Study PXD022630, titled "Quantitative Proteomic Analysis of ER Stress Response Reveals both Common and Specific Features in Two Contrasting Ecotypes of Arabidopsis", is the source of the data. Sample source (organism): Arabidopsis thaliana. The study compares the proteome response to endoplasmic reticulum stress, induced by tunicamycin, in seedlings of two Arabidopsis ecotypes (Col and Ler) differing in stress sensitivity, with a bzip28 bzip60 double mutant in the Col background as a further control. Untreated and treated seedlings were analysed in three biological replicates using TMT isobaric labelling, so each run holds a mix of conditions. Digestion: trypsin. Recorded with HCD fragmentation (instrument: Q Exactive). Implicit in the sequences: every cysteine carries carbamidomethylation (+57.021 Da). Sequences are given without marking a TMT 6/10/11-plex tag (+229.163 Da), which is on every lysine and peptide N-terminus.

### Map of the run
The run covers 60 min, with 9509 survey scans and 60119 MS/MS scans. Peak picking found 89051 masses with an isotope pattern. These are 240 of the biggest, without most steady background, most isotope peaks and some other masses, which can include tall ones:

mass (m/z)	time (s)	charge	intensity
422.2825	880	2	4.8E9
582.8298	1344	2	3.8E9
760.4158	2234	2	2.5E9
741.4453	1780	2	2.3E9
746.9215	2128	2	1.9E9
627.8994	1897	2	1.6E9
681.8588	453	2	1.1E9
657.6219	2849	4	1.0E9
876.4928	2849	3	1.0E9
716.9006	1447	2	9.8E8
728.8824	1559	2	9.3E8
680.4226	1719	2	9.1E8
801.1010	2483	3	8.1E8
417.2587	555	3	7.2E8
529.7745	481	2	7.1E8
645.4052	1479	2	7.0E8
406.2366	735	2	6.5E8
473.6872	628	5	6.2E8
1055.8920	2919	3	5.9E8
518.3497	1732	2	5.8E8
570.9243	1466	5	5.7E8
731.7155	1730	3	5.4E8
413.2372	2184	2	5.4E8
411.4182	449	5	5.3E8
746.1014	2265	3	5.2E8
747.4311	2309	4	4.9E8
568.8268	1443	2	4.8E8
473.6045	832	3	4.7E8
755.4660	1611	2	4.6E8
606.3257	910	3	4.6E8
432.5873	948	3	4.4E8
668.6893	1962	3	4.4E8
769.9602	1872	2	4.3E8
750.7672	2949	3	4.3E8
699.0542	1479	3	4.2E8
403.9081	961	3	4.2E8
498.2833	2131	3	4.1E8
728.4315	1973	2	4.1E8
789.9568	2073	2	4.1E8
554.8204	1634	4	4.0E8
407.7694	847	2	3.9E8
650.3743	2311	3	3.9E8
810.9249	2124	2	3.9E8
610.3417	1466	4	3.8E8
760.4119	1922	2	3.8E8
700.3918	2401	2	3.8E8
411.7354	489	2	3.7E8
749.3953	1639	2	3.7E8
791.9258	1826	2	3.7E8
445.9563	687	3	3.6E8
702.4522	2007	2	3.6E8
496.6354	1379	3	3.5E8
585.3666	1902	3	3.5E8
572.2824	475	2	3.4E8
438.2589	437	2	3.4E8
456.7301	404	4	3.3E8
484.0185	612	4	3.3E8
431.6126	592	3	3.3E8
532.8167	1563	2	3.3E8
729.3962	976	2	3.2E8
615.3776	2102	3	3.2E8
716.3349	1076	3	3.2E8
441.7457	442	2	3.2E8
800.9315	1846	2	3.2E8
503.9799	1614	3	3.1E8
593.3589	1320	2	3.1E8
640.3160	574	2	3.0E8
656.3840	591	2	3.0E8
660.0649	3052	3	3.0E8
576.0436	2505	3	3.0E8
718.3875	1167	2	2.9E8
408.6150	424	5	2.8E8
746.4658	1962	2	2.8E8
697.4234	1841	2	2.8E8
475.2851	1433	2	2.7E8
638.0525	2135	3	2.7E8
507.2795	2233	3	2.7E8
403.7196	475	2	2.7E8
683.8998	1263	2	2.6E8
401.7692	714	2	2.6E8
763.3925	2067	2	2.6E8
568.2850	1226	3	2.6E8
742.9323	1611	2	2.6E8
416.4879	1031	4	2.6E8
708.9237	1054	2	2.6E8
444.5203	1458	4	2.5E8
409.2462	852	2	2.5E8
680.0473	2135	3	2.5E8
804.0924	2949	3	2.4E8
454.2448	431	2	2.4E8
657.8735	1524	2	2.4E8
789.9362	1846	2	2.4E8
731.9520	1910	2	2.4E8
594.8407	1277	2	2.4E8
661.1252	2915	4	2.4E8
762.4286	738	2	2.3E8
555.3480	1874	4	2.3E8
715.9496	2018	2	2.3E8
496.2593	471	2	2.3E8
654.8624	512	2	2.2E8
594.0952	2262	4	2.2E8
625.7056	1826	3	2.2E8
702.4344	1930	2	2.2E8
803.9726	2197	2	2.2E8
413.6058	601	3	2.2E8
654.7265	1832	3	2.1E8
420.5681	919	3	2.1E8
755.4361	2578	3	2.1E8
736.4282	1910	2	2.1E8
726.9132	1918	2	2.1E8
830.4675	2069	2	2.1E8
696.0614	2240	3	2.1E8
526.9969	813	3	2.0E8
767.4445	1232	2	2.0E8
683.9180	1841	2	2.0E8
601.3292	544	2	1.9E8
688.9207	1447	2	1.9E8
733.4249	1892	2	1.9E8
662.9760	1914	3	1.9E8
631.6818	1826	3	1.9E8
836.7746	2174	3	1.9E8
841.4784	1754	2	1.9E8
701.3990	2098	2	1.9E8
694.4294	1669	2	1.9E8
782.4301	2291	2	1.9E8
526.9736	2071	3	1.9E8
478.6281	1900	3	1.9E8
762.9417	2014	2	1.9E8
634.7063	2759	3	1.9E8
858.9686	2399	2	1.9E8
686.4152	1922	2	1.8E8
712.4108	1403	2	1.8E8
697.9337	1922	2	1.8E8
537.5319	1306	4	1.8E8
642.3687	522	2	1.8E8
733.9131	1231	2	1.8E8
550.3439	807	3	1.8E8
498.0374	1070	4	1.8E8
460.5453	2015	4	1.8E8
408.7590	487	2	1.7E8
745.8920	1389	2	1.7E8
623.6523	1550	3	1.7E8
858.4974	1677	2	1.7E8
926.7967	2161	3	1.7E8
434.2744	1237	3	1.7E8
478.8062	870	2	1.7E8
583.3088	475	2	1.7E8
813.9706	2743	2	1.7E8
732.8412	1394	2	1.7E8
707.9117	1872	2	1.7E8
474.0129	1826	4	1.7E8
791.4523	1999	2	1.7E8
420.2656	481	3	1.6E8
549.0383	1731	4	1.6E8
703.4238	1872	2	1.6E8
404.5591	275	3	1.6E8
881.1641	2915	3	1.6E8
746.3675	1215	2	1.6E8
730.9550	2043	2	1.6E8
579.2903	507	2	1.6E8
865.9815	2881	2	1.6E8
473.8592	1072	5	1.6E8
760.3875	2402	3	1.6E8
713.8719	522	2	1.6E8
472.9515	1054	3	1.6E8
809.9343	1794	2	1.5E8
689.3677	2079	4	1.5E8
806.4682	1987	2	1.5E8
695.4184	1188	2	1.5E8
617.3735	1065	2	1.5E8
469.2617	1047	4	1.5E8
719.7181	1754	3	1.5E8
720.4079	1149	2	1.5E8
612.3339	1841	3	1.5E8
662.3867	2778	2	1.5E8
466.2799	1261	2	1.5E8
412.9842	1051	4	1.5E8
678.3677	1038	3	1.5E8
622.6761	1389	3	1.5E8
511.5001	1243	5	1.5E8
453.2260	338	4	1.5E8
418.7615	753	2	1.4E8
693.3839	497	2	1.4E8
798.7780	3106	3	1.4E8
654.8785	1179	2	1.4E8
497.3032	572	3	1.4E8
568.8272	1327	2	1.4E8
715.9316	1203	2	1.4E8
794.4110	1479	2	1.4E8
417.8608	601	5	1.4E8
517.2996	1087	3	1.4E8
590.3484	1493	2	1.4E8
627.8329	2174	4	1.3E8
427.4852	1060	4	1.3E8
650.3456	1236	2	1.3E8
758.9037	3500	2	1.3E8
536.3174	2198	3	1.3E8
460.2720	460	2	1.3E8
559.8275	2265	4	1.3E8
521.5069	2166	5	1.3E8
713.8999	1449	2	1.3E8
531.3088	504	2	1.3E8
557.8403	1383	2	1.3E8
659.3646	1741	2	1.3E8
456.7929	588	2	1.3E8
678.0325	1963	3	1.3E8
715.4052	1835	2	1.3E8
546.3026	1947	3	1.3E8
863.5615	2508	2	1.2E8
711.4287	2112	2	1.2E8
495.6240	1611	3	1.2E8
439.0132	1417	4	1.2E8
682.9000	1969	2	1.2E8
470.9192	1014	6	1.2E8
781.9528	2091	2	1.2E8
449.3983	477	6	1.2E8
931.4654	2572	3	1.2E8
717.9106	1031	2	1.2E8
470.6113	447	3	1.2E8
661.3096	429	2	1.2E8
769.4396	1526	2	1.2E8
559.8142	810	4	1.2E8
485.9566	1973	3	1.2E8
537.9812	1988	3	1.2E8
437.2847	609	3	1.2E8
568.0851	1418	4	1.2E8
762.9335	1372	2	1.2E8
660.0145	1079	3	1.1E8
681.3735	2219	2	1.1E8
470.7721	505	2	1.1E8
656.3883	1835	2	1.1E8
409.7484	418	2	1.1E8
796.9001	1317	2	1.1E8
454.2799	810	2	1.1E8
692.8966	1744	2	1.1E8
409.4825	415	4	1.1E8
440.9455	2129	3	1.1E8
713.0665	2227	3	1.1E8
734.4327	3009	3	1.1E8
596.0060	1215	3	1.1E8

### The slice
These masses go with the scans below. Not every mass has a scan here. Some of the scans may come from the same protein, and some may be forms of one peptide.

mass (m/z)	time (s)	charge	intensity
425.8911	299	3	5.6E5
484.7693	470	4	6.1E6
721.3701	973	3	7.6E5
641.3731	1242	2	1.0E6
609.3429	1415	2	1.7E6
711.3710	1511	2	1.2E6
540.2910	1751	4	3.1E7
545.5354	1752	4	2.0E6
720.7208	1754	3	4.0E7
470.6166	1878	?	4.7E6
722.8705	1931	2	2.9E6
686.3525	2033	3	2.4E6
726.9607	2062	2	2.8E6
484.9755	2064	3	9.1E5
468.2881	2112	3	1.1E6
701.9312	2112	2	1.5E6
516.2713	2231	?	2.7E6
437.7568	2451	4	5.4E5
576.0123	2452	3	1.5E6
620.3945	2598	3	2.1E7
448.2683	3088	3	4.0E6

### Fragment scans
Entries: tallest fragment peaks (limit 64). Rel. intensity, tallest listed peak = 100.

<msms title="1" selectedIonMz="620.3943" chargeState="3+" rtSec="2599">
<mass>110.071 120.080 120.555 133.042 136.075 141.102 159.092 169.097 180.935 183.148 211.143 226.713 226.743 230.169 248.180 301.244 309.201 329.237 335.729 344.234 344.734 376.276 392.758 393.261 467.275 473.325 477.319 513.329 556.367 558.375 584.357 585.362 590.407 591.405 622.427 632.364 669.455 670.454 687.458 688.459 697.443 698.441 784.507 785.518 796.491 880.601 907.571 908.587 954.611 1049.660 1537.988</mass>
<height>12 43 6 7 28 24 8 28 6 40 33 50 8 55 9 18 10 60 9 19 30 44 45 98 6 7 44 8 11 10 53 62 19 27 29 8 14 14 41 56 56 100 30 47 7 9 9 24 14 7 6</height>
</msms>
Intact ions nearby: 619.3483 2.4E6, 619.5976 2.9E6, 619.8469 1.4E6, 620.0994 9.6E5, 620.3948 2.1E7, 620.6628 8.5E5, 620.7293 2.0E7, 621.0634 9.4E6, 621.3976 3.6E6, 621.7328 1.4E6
Candidates, best first:
* VPSALPLPAPPLTK, firm, 99%
Fragment annotation: 329.24: b1; 697.44: b5; 230.17: intact tag; 584.36: b4; 392.76: y5(2+); 477.32: y2; 376.28: y1; 687.46: y4; 784.51: y5; 344.23: y4(2+); 590.41: y3; 301.24: a1; 669.46: y4-H2O; 556.37: a4; 907.57: b7; 513.33: b3

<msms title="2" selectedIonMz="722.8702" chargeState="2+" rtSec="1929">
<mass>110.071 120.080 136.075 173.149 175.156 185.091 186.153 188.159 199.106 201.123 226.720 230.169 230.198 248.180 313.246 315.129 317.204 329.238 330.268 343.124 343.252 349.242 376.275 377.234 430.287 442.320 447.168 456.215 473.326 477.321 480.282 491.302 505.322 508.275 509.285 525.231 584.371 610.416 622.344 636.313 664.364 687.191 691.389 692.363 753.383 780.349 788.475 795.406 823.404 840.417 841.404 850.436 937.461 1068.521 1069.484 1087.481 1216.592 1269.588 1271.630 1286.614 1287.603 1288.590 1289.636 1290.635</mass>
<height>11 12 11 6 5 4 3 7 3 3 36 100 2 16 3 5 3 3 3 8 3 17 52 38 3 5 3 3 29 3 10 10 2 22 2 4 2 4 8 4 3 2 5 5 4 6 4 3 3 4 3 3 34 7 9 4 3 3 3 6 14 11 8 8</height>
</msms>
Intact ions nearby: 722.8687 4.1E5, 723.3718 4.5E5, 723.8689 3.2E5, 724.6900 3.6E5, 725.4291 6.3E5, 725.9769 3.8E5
Candidates, best first:
* FMPSMMDK, firm, 99%
Fragment annotation: 230.17: intact tag; 376.28: y1; 377.23: b1; 937.46: y6; 508.28: b2; 349.24: a1; 120.08: F immonium; 480.28: a2; 491.30: y2; 1069.48: b7; 622.34: y3; 1068.52: y7; 692.36: b4; 840.42: y5; 753.38: y4; 823.40: b5; 447.17: internal-MPSM; 795.41: a5; 664.36: a4; 509.29: b2 isotope

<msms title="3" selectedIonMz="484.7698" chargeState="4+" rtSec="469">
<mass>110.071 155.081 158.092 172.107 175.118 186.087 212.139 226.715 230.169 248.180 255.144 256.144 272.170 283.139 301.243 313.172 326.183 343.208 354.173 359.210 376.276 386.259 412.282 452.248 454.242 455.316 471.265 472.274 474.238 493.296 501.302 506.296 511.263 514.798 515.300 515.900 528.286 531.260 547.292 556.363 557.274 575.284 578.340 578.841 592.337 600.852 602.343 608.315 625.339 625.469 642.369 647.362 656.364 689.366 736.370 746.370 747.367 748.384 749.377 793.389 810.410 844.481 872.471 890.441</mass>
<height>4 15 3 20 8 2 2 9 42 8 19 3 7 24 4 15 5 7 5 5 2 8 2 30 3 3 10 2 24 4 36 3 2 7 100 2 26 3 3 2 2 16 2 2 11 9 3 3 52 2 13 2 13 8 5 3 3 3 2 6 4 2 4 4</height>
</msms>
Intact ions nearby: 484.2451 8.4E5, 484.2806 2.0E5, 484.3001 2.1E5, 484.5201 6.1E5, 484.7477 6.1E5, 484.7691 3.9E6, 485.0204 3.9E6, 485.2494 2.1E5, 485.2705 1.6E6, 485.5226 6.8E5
Candidates, best first:
* EDTPKPGQPGQAPR, firm, 99%
Fragment annotation: 515.30: b5(2+); 625.34: y6; 230.17: intact tag; 528.29: y5; 474.24: b2; 283.14: internal-PGQ; 172.11: y3(2+); 255.14: y2-NH3; 575.28: b3; 313.17: y6(2+); 155.08: internal-PG; 656.36: b8(2+); 592.34: b7(2+); 471.27: y4; 175.12: y1; 343.21: y3; 272.17: y2; 793.39: y8-NH3; 326.18: y3-NH3; 359.21: b1; 354.17: internal-PGQA; 736.37: y7-NH3; 810.41: y8; 872.47: b13-H2O(2+); 890.44: y9-NH3; 158.09: y1-NH3; 608.32: y6-NH3; 454.24: y9(2+); 256.14: y2-NH3 isotope; 455.32: internal-PK; 506.30: b5-H2O(2+); 547.29: a3; 556.36: internal-TPK; 557.27: b3-H2O; 186.09: internal-GQ; 647.36: b8-H2O(2+); 472.27: y4 isotope; 511.26: y5-NH3

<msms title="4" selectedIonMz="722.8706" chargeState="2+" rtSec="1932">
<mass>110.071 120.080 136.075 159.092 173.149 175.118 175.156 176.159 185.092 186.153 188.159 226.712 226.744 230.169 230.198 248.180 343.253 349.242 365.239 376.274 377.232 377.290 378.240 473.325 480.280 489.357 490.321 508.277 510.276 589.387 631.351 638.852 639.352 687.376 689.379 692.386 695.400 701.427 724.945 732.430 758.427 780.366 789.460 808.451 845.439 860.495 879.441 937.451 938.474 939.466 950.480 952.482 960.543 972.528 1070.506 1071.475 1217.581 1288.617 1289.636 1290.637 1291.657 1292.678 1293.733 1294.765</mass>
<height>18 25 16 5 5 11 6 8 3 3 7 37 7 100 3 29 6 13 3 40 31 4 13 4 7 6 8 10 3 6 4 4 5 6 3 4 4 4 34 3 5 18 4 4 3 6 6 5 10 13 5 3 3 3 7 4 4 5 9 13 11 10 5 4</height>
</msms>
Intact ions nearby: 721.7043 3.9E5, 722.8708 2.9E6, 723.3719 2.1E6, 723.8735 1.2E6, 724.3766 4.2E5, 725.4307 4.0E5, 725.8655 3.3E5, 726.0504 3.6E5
The same precursor as scan 2 and at about the same time. The peaks in common include that scan's b1, b2, y1 and y6.
Candidates, best first:
* FMPSMMDK, firm, 99%
Fragment annotation: 230.17: intact tag; 376.27: y1; 377.23: b1; 120.08: F immonium; 378.24: b1 isotope; 349.24: a1; 508.28: b2; 480.28: a2; 937.45: y6; 692.39: b4

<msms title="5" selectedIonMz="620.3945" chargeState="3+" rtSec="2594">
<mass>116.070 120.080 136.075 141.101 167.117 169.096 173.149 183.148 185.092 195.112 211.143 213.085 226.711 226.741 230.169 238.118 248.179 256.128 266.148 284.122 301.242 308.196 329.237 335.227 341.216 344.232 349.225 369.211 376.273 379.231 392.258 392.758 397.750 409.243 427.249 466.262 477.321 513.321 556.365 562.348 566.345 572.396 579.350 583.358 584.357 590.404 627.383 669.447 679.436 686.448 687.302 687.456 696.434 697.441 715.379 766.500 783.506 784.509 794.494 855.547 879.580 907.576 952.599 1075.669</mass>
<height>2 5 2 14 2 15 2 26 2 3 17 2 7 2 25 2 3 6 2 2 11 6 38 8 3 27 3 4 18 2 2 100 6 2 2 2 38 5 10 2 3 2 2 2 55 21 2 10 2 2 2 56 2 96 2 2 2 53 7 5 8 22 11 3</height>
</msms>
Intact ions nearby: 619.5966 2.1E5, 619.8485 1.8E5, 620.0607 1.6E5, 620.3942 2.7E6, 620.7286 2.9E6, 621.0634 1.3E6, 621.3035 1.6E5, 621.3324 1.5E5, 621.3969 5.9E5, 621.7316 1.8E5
The same precursor as scan 1 and at about the same time. Recurring here: scan 1's b7, y1, y2, y3, y4, y4(2+), y5 and y5(2+).
Candidates, best first:
* VPSALPLPAPPLTK, firm, 99%
Fragment annotation: 392.76: y5(2+); 697.44: b5; 687.46: y4; 584.36: b4; 784.51: y5; 477.32: y2; 329.24: b1; 344.23: y4(2+); 183.15: internal-LP-CO; 230.17: intact tag; 907.58: b7; 590.40: y3; 376.27: y1; 211.14: internal-LP; 169.10: internal-PA; 141.10: internal-PA-CO; 301.24: a1; 952.60: y7; 669.45: y4-H2O; 556.37: a4; 335.23: y4-H2O(2+); 879.58: a7; 794.49: b6; 308.20: internal-PLP; 256.13: internal-PSA; 855.55: y6; 513.32: b3; 369.21: internal-PSAL; 195.11: internal-PP; 566.35: b4-H2O; 1075.67: b9; 379.23: internal-PLPA; 579.35: internal-PSALPL; 466.26: internal-PSALP; 679.44: b5-H2O; 766.50: y5-H2O; 167.12: internal-PP-CO; 185.09: internal-PS; 266.15: internal-PAP; 238.12: internal-PSA-H2O; 409.24: internal-PPLT; 572.40: y3-H2O

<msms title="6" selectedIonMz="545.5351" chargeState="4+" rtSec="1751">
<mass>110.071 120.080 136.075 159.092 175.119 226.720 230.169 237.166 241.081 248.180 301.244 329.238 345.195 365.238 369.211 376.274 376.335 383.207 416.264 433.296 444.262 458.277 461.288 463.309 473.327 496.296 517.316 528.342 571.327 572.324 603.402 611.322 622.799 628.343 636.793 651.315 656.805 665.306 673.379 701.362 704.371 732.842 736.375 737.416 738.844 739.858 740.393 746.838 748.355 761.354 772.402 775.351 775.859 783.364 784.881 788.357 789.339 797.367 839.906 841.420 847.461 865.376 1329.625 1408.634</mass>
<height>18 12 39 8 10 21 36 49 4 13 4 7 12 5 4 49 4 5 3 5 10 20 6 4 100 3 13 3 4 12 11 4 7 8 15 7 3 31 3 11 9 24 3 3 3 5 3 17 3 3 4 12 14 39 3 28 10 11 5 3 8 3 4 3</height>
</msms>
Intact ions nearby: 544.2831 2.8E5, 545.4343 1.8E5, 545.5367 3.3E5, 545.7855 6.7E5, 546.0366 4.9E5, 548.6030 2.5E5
Candidates, best first:
* DVQEASVYEGYTLPK with a sodium ion in place of a proton (+21.982 Da); the site is not settled, good, 90%
Fragment annotation: 473.33: y2; 237.17: y2(2+); 376.27: y1; 136.08: Y immonium; 230.17: intact tag; 572.32: b3; 345.20: b1; 701.36: b4; 444.26: b2; 704.37: y10(2+); 772.40: b5; 611.32: y8(2+); 1329.63: b10; 673.38: a4; 416.26: a2; 841.42: b6-H2O

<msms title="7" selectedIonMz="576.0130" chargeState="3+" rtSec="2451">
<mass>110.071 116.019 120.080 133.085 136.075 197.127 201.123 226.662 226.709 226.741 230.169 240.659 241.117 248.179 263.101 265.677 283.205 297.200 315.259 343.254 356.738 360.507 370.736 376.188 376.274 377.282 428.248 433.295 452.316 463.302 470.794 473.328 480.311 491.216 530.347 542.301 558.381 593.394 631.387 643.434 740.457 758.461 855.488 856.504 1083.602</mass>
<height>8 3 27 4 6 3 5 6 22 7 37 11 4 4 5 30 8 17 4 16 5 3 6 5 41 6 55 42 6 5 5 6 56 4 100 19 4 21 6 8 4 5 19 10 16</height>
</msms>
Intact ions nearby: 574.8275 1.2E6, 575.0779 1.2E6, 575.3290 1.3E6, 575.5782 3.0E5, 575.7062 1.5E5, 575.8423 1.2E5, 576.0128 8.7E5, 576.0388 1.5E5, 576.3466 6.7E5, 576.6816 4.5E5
Candidates, best first:
* IHLFDIDIPGK, firm, 99%
Fragment annotation: 530.35: y3; 480.31: b2; 428.25: b5(2+); 433.30: y2; 376.27: y1; 230.17: intact tag; 265.68: y3(2+); 120.08: F immonium; 593.39: b3; 542.30: b7(2+); 855.49: b5; 297.20: b3(2+); 1083.60: b7; 343.25: b1; 240.66: b2(2+); 856.50: b5 isotope; 643.43: y4; 110.07: H immonium; 452.32: a2; 370.74: b4(2+); 377.28: y1 isotope; 263.10: internal-FD; 758.46: y5; 376.19: internal-LFD; 740.46: b4; 491.22: internal-FDID; 315.26: a1

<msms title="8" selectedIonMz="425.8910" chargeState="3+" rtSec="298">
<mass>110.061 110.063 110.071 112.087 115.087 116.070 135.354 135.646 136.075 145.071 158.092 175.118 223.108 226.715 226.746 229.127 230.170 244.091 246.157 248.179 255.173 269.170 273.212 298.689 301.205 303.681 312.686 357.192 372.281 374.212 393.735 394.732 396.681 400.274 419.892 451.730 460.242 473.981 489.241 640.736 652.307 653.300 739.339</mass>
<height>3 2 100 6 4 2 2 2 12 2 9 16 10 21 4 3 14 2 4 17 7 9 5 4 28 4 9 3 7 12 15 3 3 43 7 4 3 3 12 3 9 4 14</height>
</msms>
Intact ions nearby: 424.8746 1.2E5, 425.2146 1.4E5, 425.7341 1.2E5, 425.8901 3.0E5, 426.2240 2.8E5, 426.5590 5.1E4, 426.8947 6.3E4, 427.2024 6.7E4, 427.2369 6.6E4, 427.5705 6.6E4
Candidates, best first:
* AVHSYDQAR, firm, 99%
Fragment annotation: 110.07: H immonium; 400.27: b2; 301.21: b1; 175.12: y1; 230.17: intact tag; 739.34: y6; 489.24: y4; 136.08: Y immonium; 374.21: y3; 158.09: y1-NH3; 652.31: y5; 269.17: b3(2+); 312.69: b4(2+); 372.28: a2; 419.89: precursor-H2O(3+); 112.09: R-NH3 immonium; 273.21: a1; 451.73: b6(2+); 246.16: y2; 653.30: y5 isotope; 303.68: b4-H2O(2+); 229.13: y2-NH3; 357.19: y3-NH3; 244.09: internal-DQ

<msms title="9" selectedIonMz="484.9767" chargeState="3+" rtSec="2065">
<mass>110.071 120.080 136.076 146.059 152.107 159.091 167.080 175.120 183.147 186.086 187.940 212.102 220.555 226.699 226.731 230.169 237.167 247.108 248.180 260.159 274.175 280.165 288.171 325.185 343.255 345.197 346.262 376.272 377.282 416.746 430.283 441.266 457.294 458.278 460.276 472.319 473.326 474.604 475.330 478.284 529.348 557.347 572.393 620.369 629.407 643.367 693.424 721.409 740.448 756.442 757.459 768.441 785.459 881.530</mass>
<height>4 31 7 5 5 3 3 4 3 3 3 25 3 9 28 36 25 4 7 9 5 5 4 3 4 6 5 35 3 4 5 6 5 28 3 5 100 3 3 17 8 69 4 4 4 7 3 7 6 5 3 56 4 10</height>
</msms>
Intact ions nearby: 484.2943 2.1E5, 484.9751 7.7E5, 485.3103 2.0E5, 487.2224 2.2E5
Candidates, best first:
* DLVPNLVPK, firm, 99%
Fragment annotation: 473.33: y2; 557.35: b3; 768.44: b5; 230.17: intact tag; 376.27: y1; 458.28: b2; 237.17: y2(2+); 212.10: internal-PN; 881.53: b6; 529.35: a3; 345.20: b1; 740.45: a5; 430.28: a2; 572.39: y3; 377.28: y1 isotope; 325.19: internal-PNL

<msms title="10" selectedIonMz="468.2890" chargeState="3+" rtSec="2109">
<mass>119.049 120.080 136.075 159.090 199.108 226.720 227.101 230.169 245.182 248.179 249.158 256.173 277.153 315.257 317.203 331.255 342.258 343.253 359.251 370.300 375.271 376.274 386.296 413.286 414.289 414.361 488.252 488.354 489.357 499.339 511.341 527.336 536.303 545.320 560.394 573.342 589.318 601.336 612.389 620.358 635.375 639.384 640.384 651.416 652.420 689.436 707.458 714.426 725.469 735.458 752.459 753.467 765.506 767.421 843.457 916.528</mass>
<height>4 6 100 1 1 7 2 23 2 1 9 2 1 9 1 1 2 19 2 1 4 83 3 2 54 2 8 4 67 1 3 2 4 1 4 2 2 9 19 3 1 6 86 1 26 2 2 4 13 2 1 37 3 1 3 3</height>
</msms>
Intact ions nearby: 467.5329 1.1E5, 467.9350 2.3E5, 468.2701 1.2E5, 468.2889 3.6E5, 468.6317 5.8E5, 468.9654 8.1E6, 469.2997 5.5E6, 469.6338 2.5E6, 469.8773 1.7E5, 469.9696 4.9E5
Candidates, best first:
* EELLEALK, good, 90%
Fragment annotation: 376.27: y1; 489.36: y2; 230.17: intact tag; 601.34: b3; 488.25: b2; 714.43: b4; 560.39: y3; 843.46: b5; 573.34: a3; 689.44: y4; 359.25: y1-NH3; 245.18: y2(2+)
Probable co-eluting peptide: IAPELYLK, charge 3, m/z 468.97; its peaks: 414.29: b2; 511.34: b3; 640.38: b4; 652.42: y3; 753.47: b5; 765.51: y4; 916.53: b6

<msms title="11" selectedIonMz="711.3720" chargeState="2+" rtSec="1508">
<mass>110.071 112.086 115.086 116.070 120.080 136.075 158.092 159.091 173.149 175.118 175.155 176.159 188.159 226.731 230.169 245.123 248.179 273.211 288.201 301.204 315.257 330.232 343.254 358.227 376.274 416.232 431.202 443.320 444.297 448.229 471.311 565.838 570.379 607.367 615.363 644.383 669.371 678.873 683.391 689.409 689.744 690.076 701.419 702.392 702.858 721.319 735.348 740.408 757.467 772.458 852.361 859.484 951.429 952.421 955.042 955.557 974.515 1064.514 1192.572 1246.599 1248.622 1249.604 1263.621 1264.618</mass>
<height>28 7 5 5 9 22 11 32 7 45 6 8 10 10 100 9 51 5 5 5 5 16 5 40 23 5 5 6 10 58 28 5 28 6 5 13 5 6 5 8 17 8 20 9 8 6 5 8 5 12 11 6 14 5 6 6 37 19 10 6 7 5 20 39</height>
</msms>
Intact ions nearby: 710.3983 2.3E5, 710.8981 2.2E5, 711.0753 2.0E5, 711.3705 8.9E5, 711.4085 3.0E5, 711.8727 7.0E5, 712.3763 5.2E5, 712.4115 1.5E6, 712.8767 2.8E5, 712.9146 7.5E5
Candidates, best first:
* QLVMASDWSR, firm, 99%
Fragment annotation: 230.17: intact tag; 448.23: y3; 175.12: y1; 358.23: b1; 974.52: b7; 159.09: W immonium; 471.31: b2; 570.38: b3; 701.42: b4; 1064.51: y9; 330.23: a1; 951.43: y8; 772.46: b5; 158.09: y1-NH3; 852.36: y7; 245.12: y2-NH3; 702.86: precursor-NH3(2+); 112.09: R-NH3 immonium; 443.32: a2; 721.32: y6; 859.48: b6; 952.42: y8 isotope; 431.20: y3-NH3

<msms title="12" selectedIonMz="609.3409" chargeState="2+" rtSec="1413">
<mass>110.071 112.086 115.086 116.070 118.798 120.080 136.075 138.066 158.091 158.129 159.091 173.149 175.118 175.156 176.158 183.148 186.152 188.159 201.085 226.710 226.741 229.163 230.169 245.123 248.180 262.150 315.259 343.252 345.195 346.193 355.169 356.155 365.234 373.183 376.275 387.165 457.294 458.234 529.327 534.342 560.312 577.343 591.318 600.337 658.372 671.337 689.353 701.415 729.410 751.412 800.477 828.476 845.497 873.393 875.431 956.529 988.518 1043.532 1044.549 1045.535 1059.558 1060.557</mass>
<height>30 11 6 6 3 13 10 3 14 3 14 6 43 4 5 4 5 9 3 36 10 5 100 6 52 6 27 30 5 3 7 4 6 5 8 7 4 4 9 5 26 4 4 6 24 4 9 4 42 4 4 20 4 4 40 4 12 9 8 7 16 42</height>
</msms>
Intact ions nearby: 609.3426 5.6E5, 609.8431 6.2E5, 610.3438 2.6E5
Candidates, best first:
* IWEAVQSR, firm, 99%
Fragment annotation: 230.17: intact tag; 175.12: y1; 729.41: b4; 875.43: y7; 343.25: b1; 315.26: a1; 560.31: y5; 658.37: b3; 828.48: b5; 158.09: y1-NH3; 159.09: W immonium; 112.09: R-NH3 immonium; 529.33: b2; 689.35: y6; 387.17: internal-WEA; 245.12: y2-NH3; 262.15: y2; 600.34: precursor-H2O(2+); 373.18: y3-NH3; 956.53: b6; 701.42: a4; 671.34: y6-H2O; 800.48: a5; 201.09: internal-EA

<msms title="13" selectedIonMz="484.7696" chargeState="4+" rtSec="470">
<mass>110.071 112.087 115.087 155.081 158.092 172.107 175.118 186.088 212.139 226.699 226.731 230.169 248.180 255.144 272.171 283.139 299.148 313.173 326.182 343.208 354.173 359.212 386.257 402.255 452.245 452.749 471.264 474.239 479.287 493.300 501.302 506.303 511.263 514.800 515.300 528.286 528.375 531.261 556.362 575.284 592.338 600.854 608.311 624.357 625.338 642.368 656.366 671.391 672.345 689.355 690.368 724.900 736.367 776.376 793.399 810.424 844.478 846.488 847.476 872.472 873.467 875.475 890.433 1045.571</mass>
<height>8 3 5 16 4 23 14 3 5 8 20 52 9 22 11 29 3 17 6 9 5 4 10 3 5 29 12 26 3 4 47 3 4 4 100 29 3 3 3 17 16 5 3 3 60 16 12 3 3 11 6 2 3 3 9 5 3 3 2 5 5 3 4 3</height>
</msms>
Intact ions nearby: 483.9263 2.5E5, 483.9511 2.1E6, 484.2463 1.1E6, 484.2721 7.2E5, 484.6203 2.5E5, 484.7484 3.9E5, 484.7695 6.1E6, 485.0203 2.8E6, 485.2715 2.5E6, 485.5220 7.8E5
The same precursor as scan 3 and at about the same time. The peaks in common include that scan's y2, y3, y3(2+), y4, y5, y6, y6(2+) and y8.
Candidates, best first:
* EDTPKPGQPGQAPR, firm, 99%
Fragment annotation: 515.30: b5(2+); 625.34: y6; 230.17: intact tag; 528.29: y5; 283.14: internal-PGQ; 474.24: b2; 172.11: y3(2+); 255.14: y2-NH3; 575.28: b3; 313.17: y6(2+); 592.34: b7(2+); 155.08: internal-PG; 175.12: y1; 471.26: y4; 656.37: b8(2+); 272.17: y2; 343.21: y3; 793.40: y8-NH3; 326.18: y3-NH3; 354.17: internal-PGQA; 810.42: y8; 872.47: b13-H2O(2+); 511.26: y5-NH3; 359.21: b1; 158.09: y1-NH3; 736.37: y7-NH3; 608.31: y6-NH3; 186.09: internal-GQ; 556.36: internal-TPK; 671.39: internal-DTPK; 112.09: R-NH3 immonium; 624.36: y10-NH3(2+); 672.35: b4

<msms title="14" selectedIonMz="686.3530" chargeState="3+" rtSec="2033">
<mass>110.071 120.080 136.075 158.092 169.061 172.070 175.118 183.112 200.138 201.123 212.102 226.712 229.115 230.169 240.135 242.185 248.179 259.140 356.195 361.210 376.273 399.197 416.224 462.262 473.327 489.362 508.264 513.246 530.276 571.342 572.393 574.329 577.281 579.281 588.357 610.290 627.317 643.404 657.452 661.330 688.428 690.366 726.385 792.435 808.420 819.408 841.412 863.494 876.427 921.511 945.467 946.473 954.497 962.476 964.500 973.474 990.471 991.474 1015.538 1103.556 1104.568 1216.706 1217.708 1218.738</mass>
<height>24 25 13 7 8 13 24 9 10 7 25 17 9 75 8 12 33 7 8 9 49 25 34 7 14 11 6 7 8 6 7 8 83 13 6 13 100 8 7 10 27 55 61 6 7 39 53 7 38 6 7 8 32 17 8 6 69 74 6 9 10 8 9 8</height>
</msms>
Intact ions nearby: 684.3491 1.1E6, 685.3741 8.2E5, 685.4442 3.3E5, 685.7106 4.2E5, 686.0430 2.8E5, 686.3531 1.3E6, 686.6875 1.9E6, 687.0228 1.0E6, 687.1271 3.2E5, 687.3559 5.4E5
Candidates, best first:
* MTDLEGNIIDVPNPSGR, firm, 99%
Fragment annotation: 627.32: y6; 577.28: b3; 230.17: intact tag; 991.47: b7 isotope; 990.47: b7; 726.39: y7; 690.37: b4; 841.41: y8; 819.41: b5; 876.43: b6; 416.22: y4; 954.50: y9; 399.20: y4-NH3; 212.10: internal-PN; 175.12: y1; 962.48: a7; 610.29: y6-NH3; 172.07: internal-GN; 1104.57: b8 isotope; 1103.56: b8; 229.12: internal-DL; 361.21: b1; 201.12: internal-DL-CO; 158.09: y1-NH3

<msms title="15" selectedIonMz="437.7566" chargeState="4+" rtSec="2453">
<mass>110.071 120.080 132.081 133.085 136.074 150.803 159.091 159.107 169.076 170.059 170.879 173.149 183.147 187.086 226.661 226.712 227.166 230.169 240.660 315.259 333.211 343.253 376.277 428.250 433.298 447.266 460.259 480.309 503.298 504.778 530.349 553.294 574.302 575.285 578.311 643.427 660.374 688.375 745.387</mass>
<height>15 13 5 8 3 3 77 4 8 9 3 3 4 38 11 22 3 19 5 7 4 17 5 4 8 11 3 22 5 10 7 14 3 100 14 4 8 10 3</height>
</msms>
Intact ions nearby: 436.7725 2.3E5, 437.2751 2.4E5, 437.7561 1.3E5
Relative to scan 7, this peptide measures about 21.98 Da heavier. Shared peaks include scan 7's b1, b2, b2(2+), b5(2+), y1, y2, y3 and y4. Moved by the same mass, divided by the ion's charge: that scan's b7(2+) to 553.29.
Candidates, best first:
* IHLFDIDIPGK plus a sodium ion in place of a proton (+21.982 Da), site not determined, good, 90%
Fragment annotation: 480.31: b2; 230.17: intact tag; 343.25: b1; 110.07: H immonium; 553.29: b7(2+); 578.31: y8(2+); 120.08: F immonium; 447.27: y6(2+); 504.78: y7(2+); 433.30: y2; 315.26: a1; 530.35: y3; 240.66: b2(2+); 376.28: y1; 643.43: y4; 428.25: b5(2+)

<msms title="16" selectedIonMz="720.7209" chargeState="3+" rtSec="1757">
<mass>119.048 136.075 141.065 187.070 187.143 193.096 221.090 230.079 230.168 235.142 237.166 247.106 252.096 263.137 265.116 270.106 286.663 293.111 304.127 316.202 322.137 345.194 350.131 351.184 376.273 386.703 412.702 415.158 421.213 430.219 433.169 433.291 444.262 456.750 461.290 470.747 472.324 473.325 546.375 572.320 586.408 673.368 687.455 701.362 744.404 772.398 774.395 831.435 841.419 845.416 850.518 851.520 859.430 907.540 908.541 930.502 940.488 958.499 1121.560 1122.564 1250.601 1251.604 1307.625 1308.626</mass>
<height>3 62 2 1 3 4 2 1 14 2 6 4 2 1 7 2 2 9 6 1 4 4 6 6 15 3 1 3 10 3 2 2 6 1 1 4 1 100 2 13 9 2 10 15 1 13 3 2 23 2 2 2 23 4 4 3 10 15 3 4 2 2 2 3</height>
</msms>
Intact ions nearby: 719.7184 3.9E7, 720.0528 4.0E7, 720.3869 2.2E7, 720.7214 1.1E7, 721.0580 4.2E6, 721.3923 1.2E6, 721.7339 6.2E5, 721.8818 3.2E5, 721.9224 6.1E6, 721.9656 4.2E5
Candidates, best first:
* DVQEASVYEGYTLPK isolated at M+3, firm, 99%
Fragment annotation: 473.33: y2; 136.08: Y immonium; 859.43: b6; 841.42: b6-H2O; 958.50: b7; 376.27: y1; 701.36: b4; 230.17: intact tag; 572.32: b3; 772.40: b5; 940.49: b7-H2O; 687.46: y4; 586.41: y3; 293.11: internal-YE; 265.12: internal-YT; 444.26: b2; 350.13: internal-YEG; 304.13: internal-GYT-H2O; 237.17: y2(2+); 193.10: internal-GY-CO; 1122.56: b8 isotope; 345.19: b1; 908.54: y6 isotope; 907.54: y6; 247.11: internal-YT-H2O; 322.14: internal-GYT; 1121.56: b8; 1308.63: b10 isotope; 930.50: a7; 831.44: a6; 1251.60: b9 isotope; 235.14: internal-VY-CO; 673.37: a4; 851.52: y5 isotope; 850.52: y5; 1307.63: b10; 221.09: internal-GY; 1250.60: b9; 187.07: internal-EG; 263.14: internal-VY; 744.40: a5

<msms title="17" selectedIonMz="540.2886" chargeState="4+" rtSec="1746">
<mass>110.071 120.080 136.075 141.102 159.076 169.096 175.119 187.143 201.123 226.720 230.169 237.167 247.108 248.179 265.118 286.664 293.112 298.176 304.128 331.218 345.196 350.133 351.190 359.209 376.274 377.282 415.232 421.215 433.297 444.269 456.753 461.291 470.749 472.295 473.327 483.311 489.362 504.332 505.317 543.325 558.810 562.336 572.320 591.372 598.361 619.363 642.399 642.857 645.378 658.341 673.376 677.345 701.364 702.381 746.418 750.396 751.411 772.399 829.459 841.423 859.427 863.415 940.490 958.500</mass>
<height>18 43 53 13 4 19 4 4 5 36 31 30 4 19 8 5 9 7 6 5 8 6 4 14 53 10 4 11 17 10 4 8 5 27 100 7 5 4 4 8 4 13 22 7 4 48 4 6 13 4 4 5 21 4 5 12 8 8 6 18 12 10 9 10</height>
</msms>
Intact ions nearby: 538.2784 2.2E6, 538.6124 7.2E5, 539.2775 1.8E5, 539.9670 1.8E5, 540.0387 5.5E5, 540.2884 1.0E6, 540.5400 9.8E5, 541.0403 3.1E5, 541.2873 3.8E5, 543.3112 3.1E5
Candidates, best first:
* DVQEASVYEGYTLPK isolated at M+1, firm, 99%
Fragment annotation: 473.33: y2; 376.27: y1; 136.08: Y immonium; 230.17: intact tag; 237.17: y2(2+); 572.32: b3; 701.36: b4; 841.42: b6-H2O; 859.43: b6; 377.28: y1 isotope; 958.50: b7; 940.49: b7-H2O; 772.40: b5; 345.20: b1; 350.13: internal-YEG; 673.38: a4

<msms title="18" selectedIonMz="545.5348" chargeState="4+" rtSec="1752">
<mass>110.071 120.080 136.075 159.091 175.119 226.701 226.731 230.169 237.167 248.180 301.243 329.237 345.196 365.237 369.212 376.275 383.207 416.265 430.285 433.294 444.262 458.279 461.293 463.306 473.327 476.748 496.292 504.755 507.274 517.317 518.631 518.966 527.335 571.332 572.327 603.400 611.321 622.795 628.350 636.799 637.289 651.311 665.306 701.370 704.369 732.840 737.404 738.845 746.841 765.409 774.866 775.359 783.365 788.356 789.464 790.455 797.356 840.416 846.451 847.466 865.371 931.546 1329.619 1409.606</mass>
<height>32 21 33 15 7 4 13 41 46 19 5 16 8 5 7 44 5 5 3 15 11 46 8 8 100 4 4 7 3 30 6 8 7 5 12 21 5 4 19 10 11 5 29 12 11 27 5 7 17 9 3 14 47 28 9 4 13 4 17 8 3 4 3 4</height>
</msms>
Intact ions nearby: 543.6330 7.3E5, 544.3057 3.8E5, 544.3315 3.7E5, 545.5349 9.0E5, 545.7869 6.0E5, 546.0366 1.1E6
Same precursor as scan 6 and at about the same time. Shared peaks include that scan's b3, b4, b10, y1, y2, y2(2+), y8(2+) and y10(2+).
Candidates, best first:
* DVQEASVYEGYTLPK and a sodium ion in place of a proton (+21.982 Da), position not fixed by the fragments, good, 90%
Fragment annotation: 473.33: y2; 237.17: y2(2+); 376.28: y1; 230.17: intact tag; 136.08: Y immonium; 701.37: b4; 572.33: b3; 444.26: b2; 704.37: y10(2+); 345.20: b1; 416.27: a2; 611.32: y8(2+); 1329.62: b10

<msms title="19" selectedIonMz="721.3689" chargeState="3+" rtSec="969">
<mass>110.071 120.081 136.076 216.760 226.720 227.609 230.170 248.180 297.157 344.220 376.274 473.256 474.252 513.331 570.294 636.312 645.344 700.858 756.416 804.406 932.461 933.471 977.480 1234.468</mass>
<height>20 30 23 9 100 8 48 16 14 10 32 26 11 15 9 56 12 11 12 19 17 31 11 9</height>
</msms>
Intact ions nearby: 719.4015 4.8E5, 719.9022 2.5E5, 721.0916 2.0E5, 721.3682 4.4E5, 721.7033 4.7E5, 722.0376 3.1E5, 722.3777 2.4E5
Candidates, best first:
* NEYPAQVFNNENHK, firm, 99%
Fragment annotation: 636.31: b3; 230.17: intact tag; 376.27: y1; 120.08: F immonium; 473.26: b2; 136.08: Y immonium; 110.07: H immonium; 804.41: b5; 932.46: b6; 513.33: y2; 297.16: internal-PAQ; 756.42: y4; 474.25: b2 isotope

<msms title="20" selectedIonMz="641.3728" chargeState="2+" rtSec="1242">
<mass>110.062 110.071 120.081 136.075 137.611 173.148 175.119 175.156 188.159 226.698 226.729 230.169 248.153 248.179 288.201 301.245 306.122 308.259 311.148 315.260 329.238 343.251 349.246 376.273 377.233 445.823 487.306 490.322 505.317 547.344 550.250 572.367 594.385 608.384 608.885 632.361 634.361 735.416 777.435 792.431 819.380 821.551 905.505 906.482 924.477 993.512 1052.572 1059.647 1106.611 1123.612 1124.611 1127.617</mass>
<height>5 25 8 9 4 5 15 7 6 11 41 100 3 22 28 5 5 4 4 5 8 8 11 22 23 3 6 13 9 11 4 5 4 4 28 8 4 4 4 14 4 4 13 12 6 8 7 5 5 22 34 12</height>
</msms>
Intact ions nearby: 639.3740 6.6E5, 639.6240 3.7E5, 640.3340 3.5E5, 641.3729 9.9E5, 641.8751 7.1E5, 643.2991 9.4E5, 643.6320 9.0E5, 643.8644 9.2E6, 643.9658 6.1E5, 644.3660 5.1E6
Candidates, best first:
* FISAEEK, firm, 99%
Fragment annotation: 230.17: intact tag; 377.23: b1; 376.27: y1; 792.43: y5; 905.51: y6; 490.32: b2; 906.48: b6; 349.25: a1; 505.32: y2; 120.08: F immonium; 632.36: precursor-H2O(2+); 487.31: y2-H2O; 777.44: b5; 634.36: y3

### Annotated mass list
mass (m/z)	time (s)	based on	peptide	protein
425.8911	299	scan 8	AVHSYDQAR	AGD2
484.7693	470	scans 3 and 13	EDTPKPGQPGQAPR	RPS26A (or a close relative)
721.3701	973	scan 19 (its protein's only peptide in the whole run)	NEYPAQVFNNENHK	hypothetical protein (A0A7G2DPC3) (rests on one peptide)
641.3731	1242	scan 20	FISAEEK	FTSHI4
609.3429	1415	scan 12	IWEAVQSR	AGD2 (or a close relative)
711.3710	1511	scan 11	QLVMASDWSR	FTSHI4
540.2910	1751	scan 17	DVQEASVYEGYTLPK isolated at M+1	RPS26A (or a close relative)
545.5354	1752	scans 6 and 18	DVQEASVYEGYTLPK with a sodium ion in place of a proton (+21.982 Da) (unlocalised)	RPS26A (or a close relative)
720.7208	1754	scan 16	DVQEASVYEGYTLPK isolated at M+3	RPS26A (or a close relative)
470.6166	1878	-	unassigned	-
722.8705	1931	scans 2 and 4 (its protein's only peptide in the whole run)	FMPSMMDK	ribulose-phosphate 3-epimerase (A0A7G2E5Z7) (rests on one peptide)
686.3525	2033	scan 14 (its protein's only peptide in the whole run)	MTDLEGNIIDVPNPSGR	hypothetical protein (A0A384KQ28) (rests on one peptide)
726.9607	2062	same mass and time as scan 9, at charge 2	DLVPNLVPK	FTSHI4
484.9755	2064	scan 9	DLVPNLVPK	FTSHI4
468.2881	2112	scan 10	EELLEALK	FTSHI4
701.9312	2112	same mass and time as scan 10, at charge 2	EELLEALK	FTSHI4
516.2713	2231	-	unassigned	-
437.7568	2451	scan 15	IHLFDIDIPGK with a sodium ion in place of a proton (+21.982 Da) (unlocalised)	NLP3
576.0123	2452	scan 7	IHLFDIDIPGK	NLP3
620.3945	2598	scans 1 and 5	VPSALPLPAPPLTK	NLP3
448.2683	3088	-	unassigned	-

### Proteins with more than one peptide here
- Scans 1, 5, 7 and 15: 2 peptides of Omega-amidase, chloroplastic (NLP3, Q8RUF8). These scans cover residues 74-87 and 202-212 of its 369 residues.
- Scans 3, 6, 13, 16, 17 and 18: 2 peptides of Small ribosomal subunit protein eS26y (RPS26A, P49206). These scans cover residues 52-66 and 106-119 of its 131 residues. Each could also come from a close relative.
- Scans 8 and 12: 2 peptides of ADP-ribosylation factor GTPase-activating protein AGD2 (AGD2, Q9C6C3). These scans cover residues 129-137 and 612-619 of its 776 residues. 1 of the peptides could also come from a close relative.
- Scans 9, 10, 11 and 20: 4 peptides of Probable inactive ATP-dependent zinc metalloprotease FTSHI 4, chloroplastic (FTSHI4, F4KF14). These scans cover residues 117-126, 304-310, 553-560 and 695-703 of its 855 residues.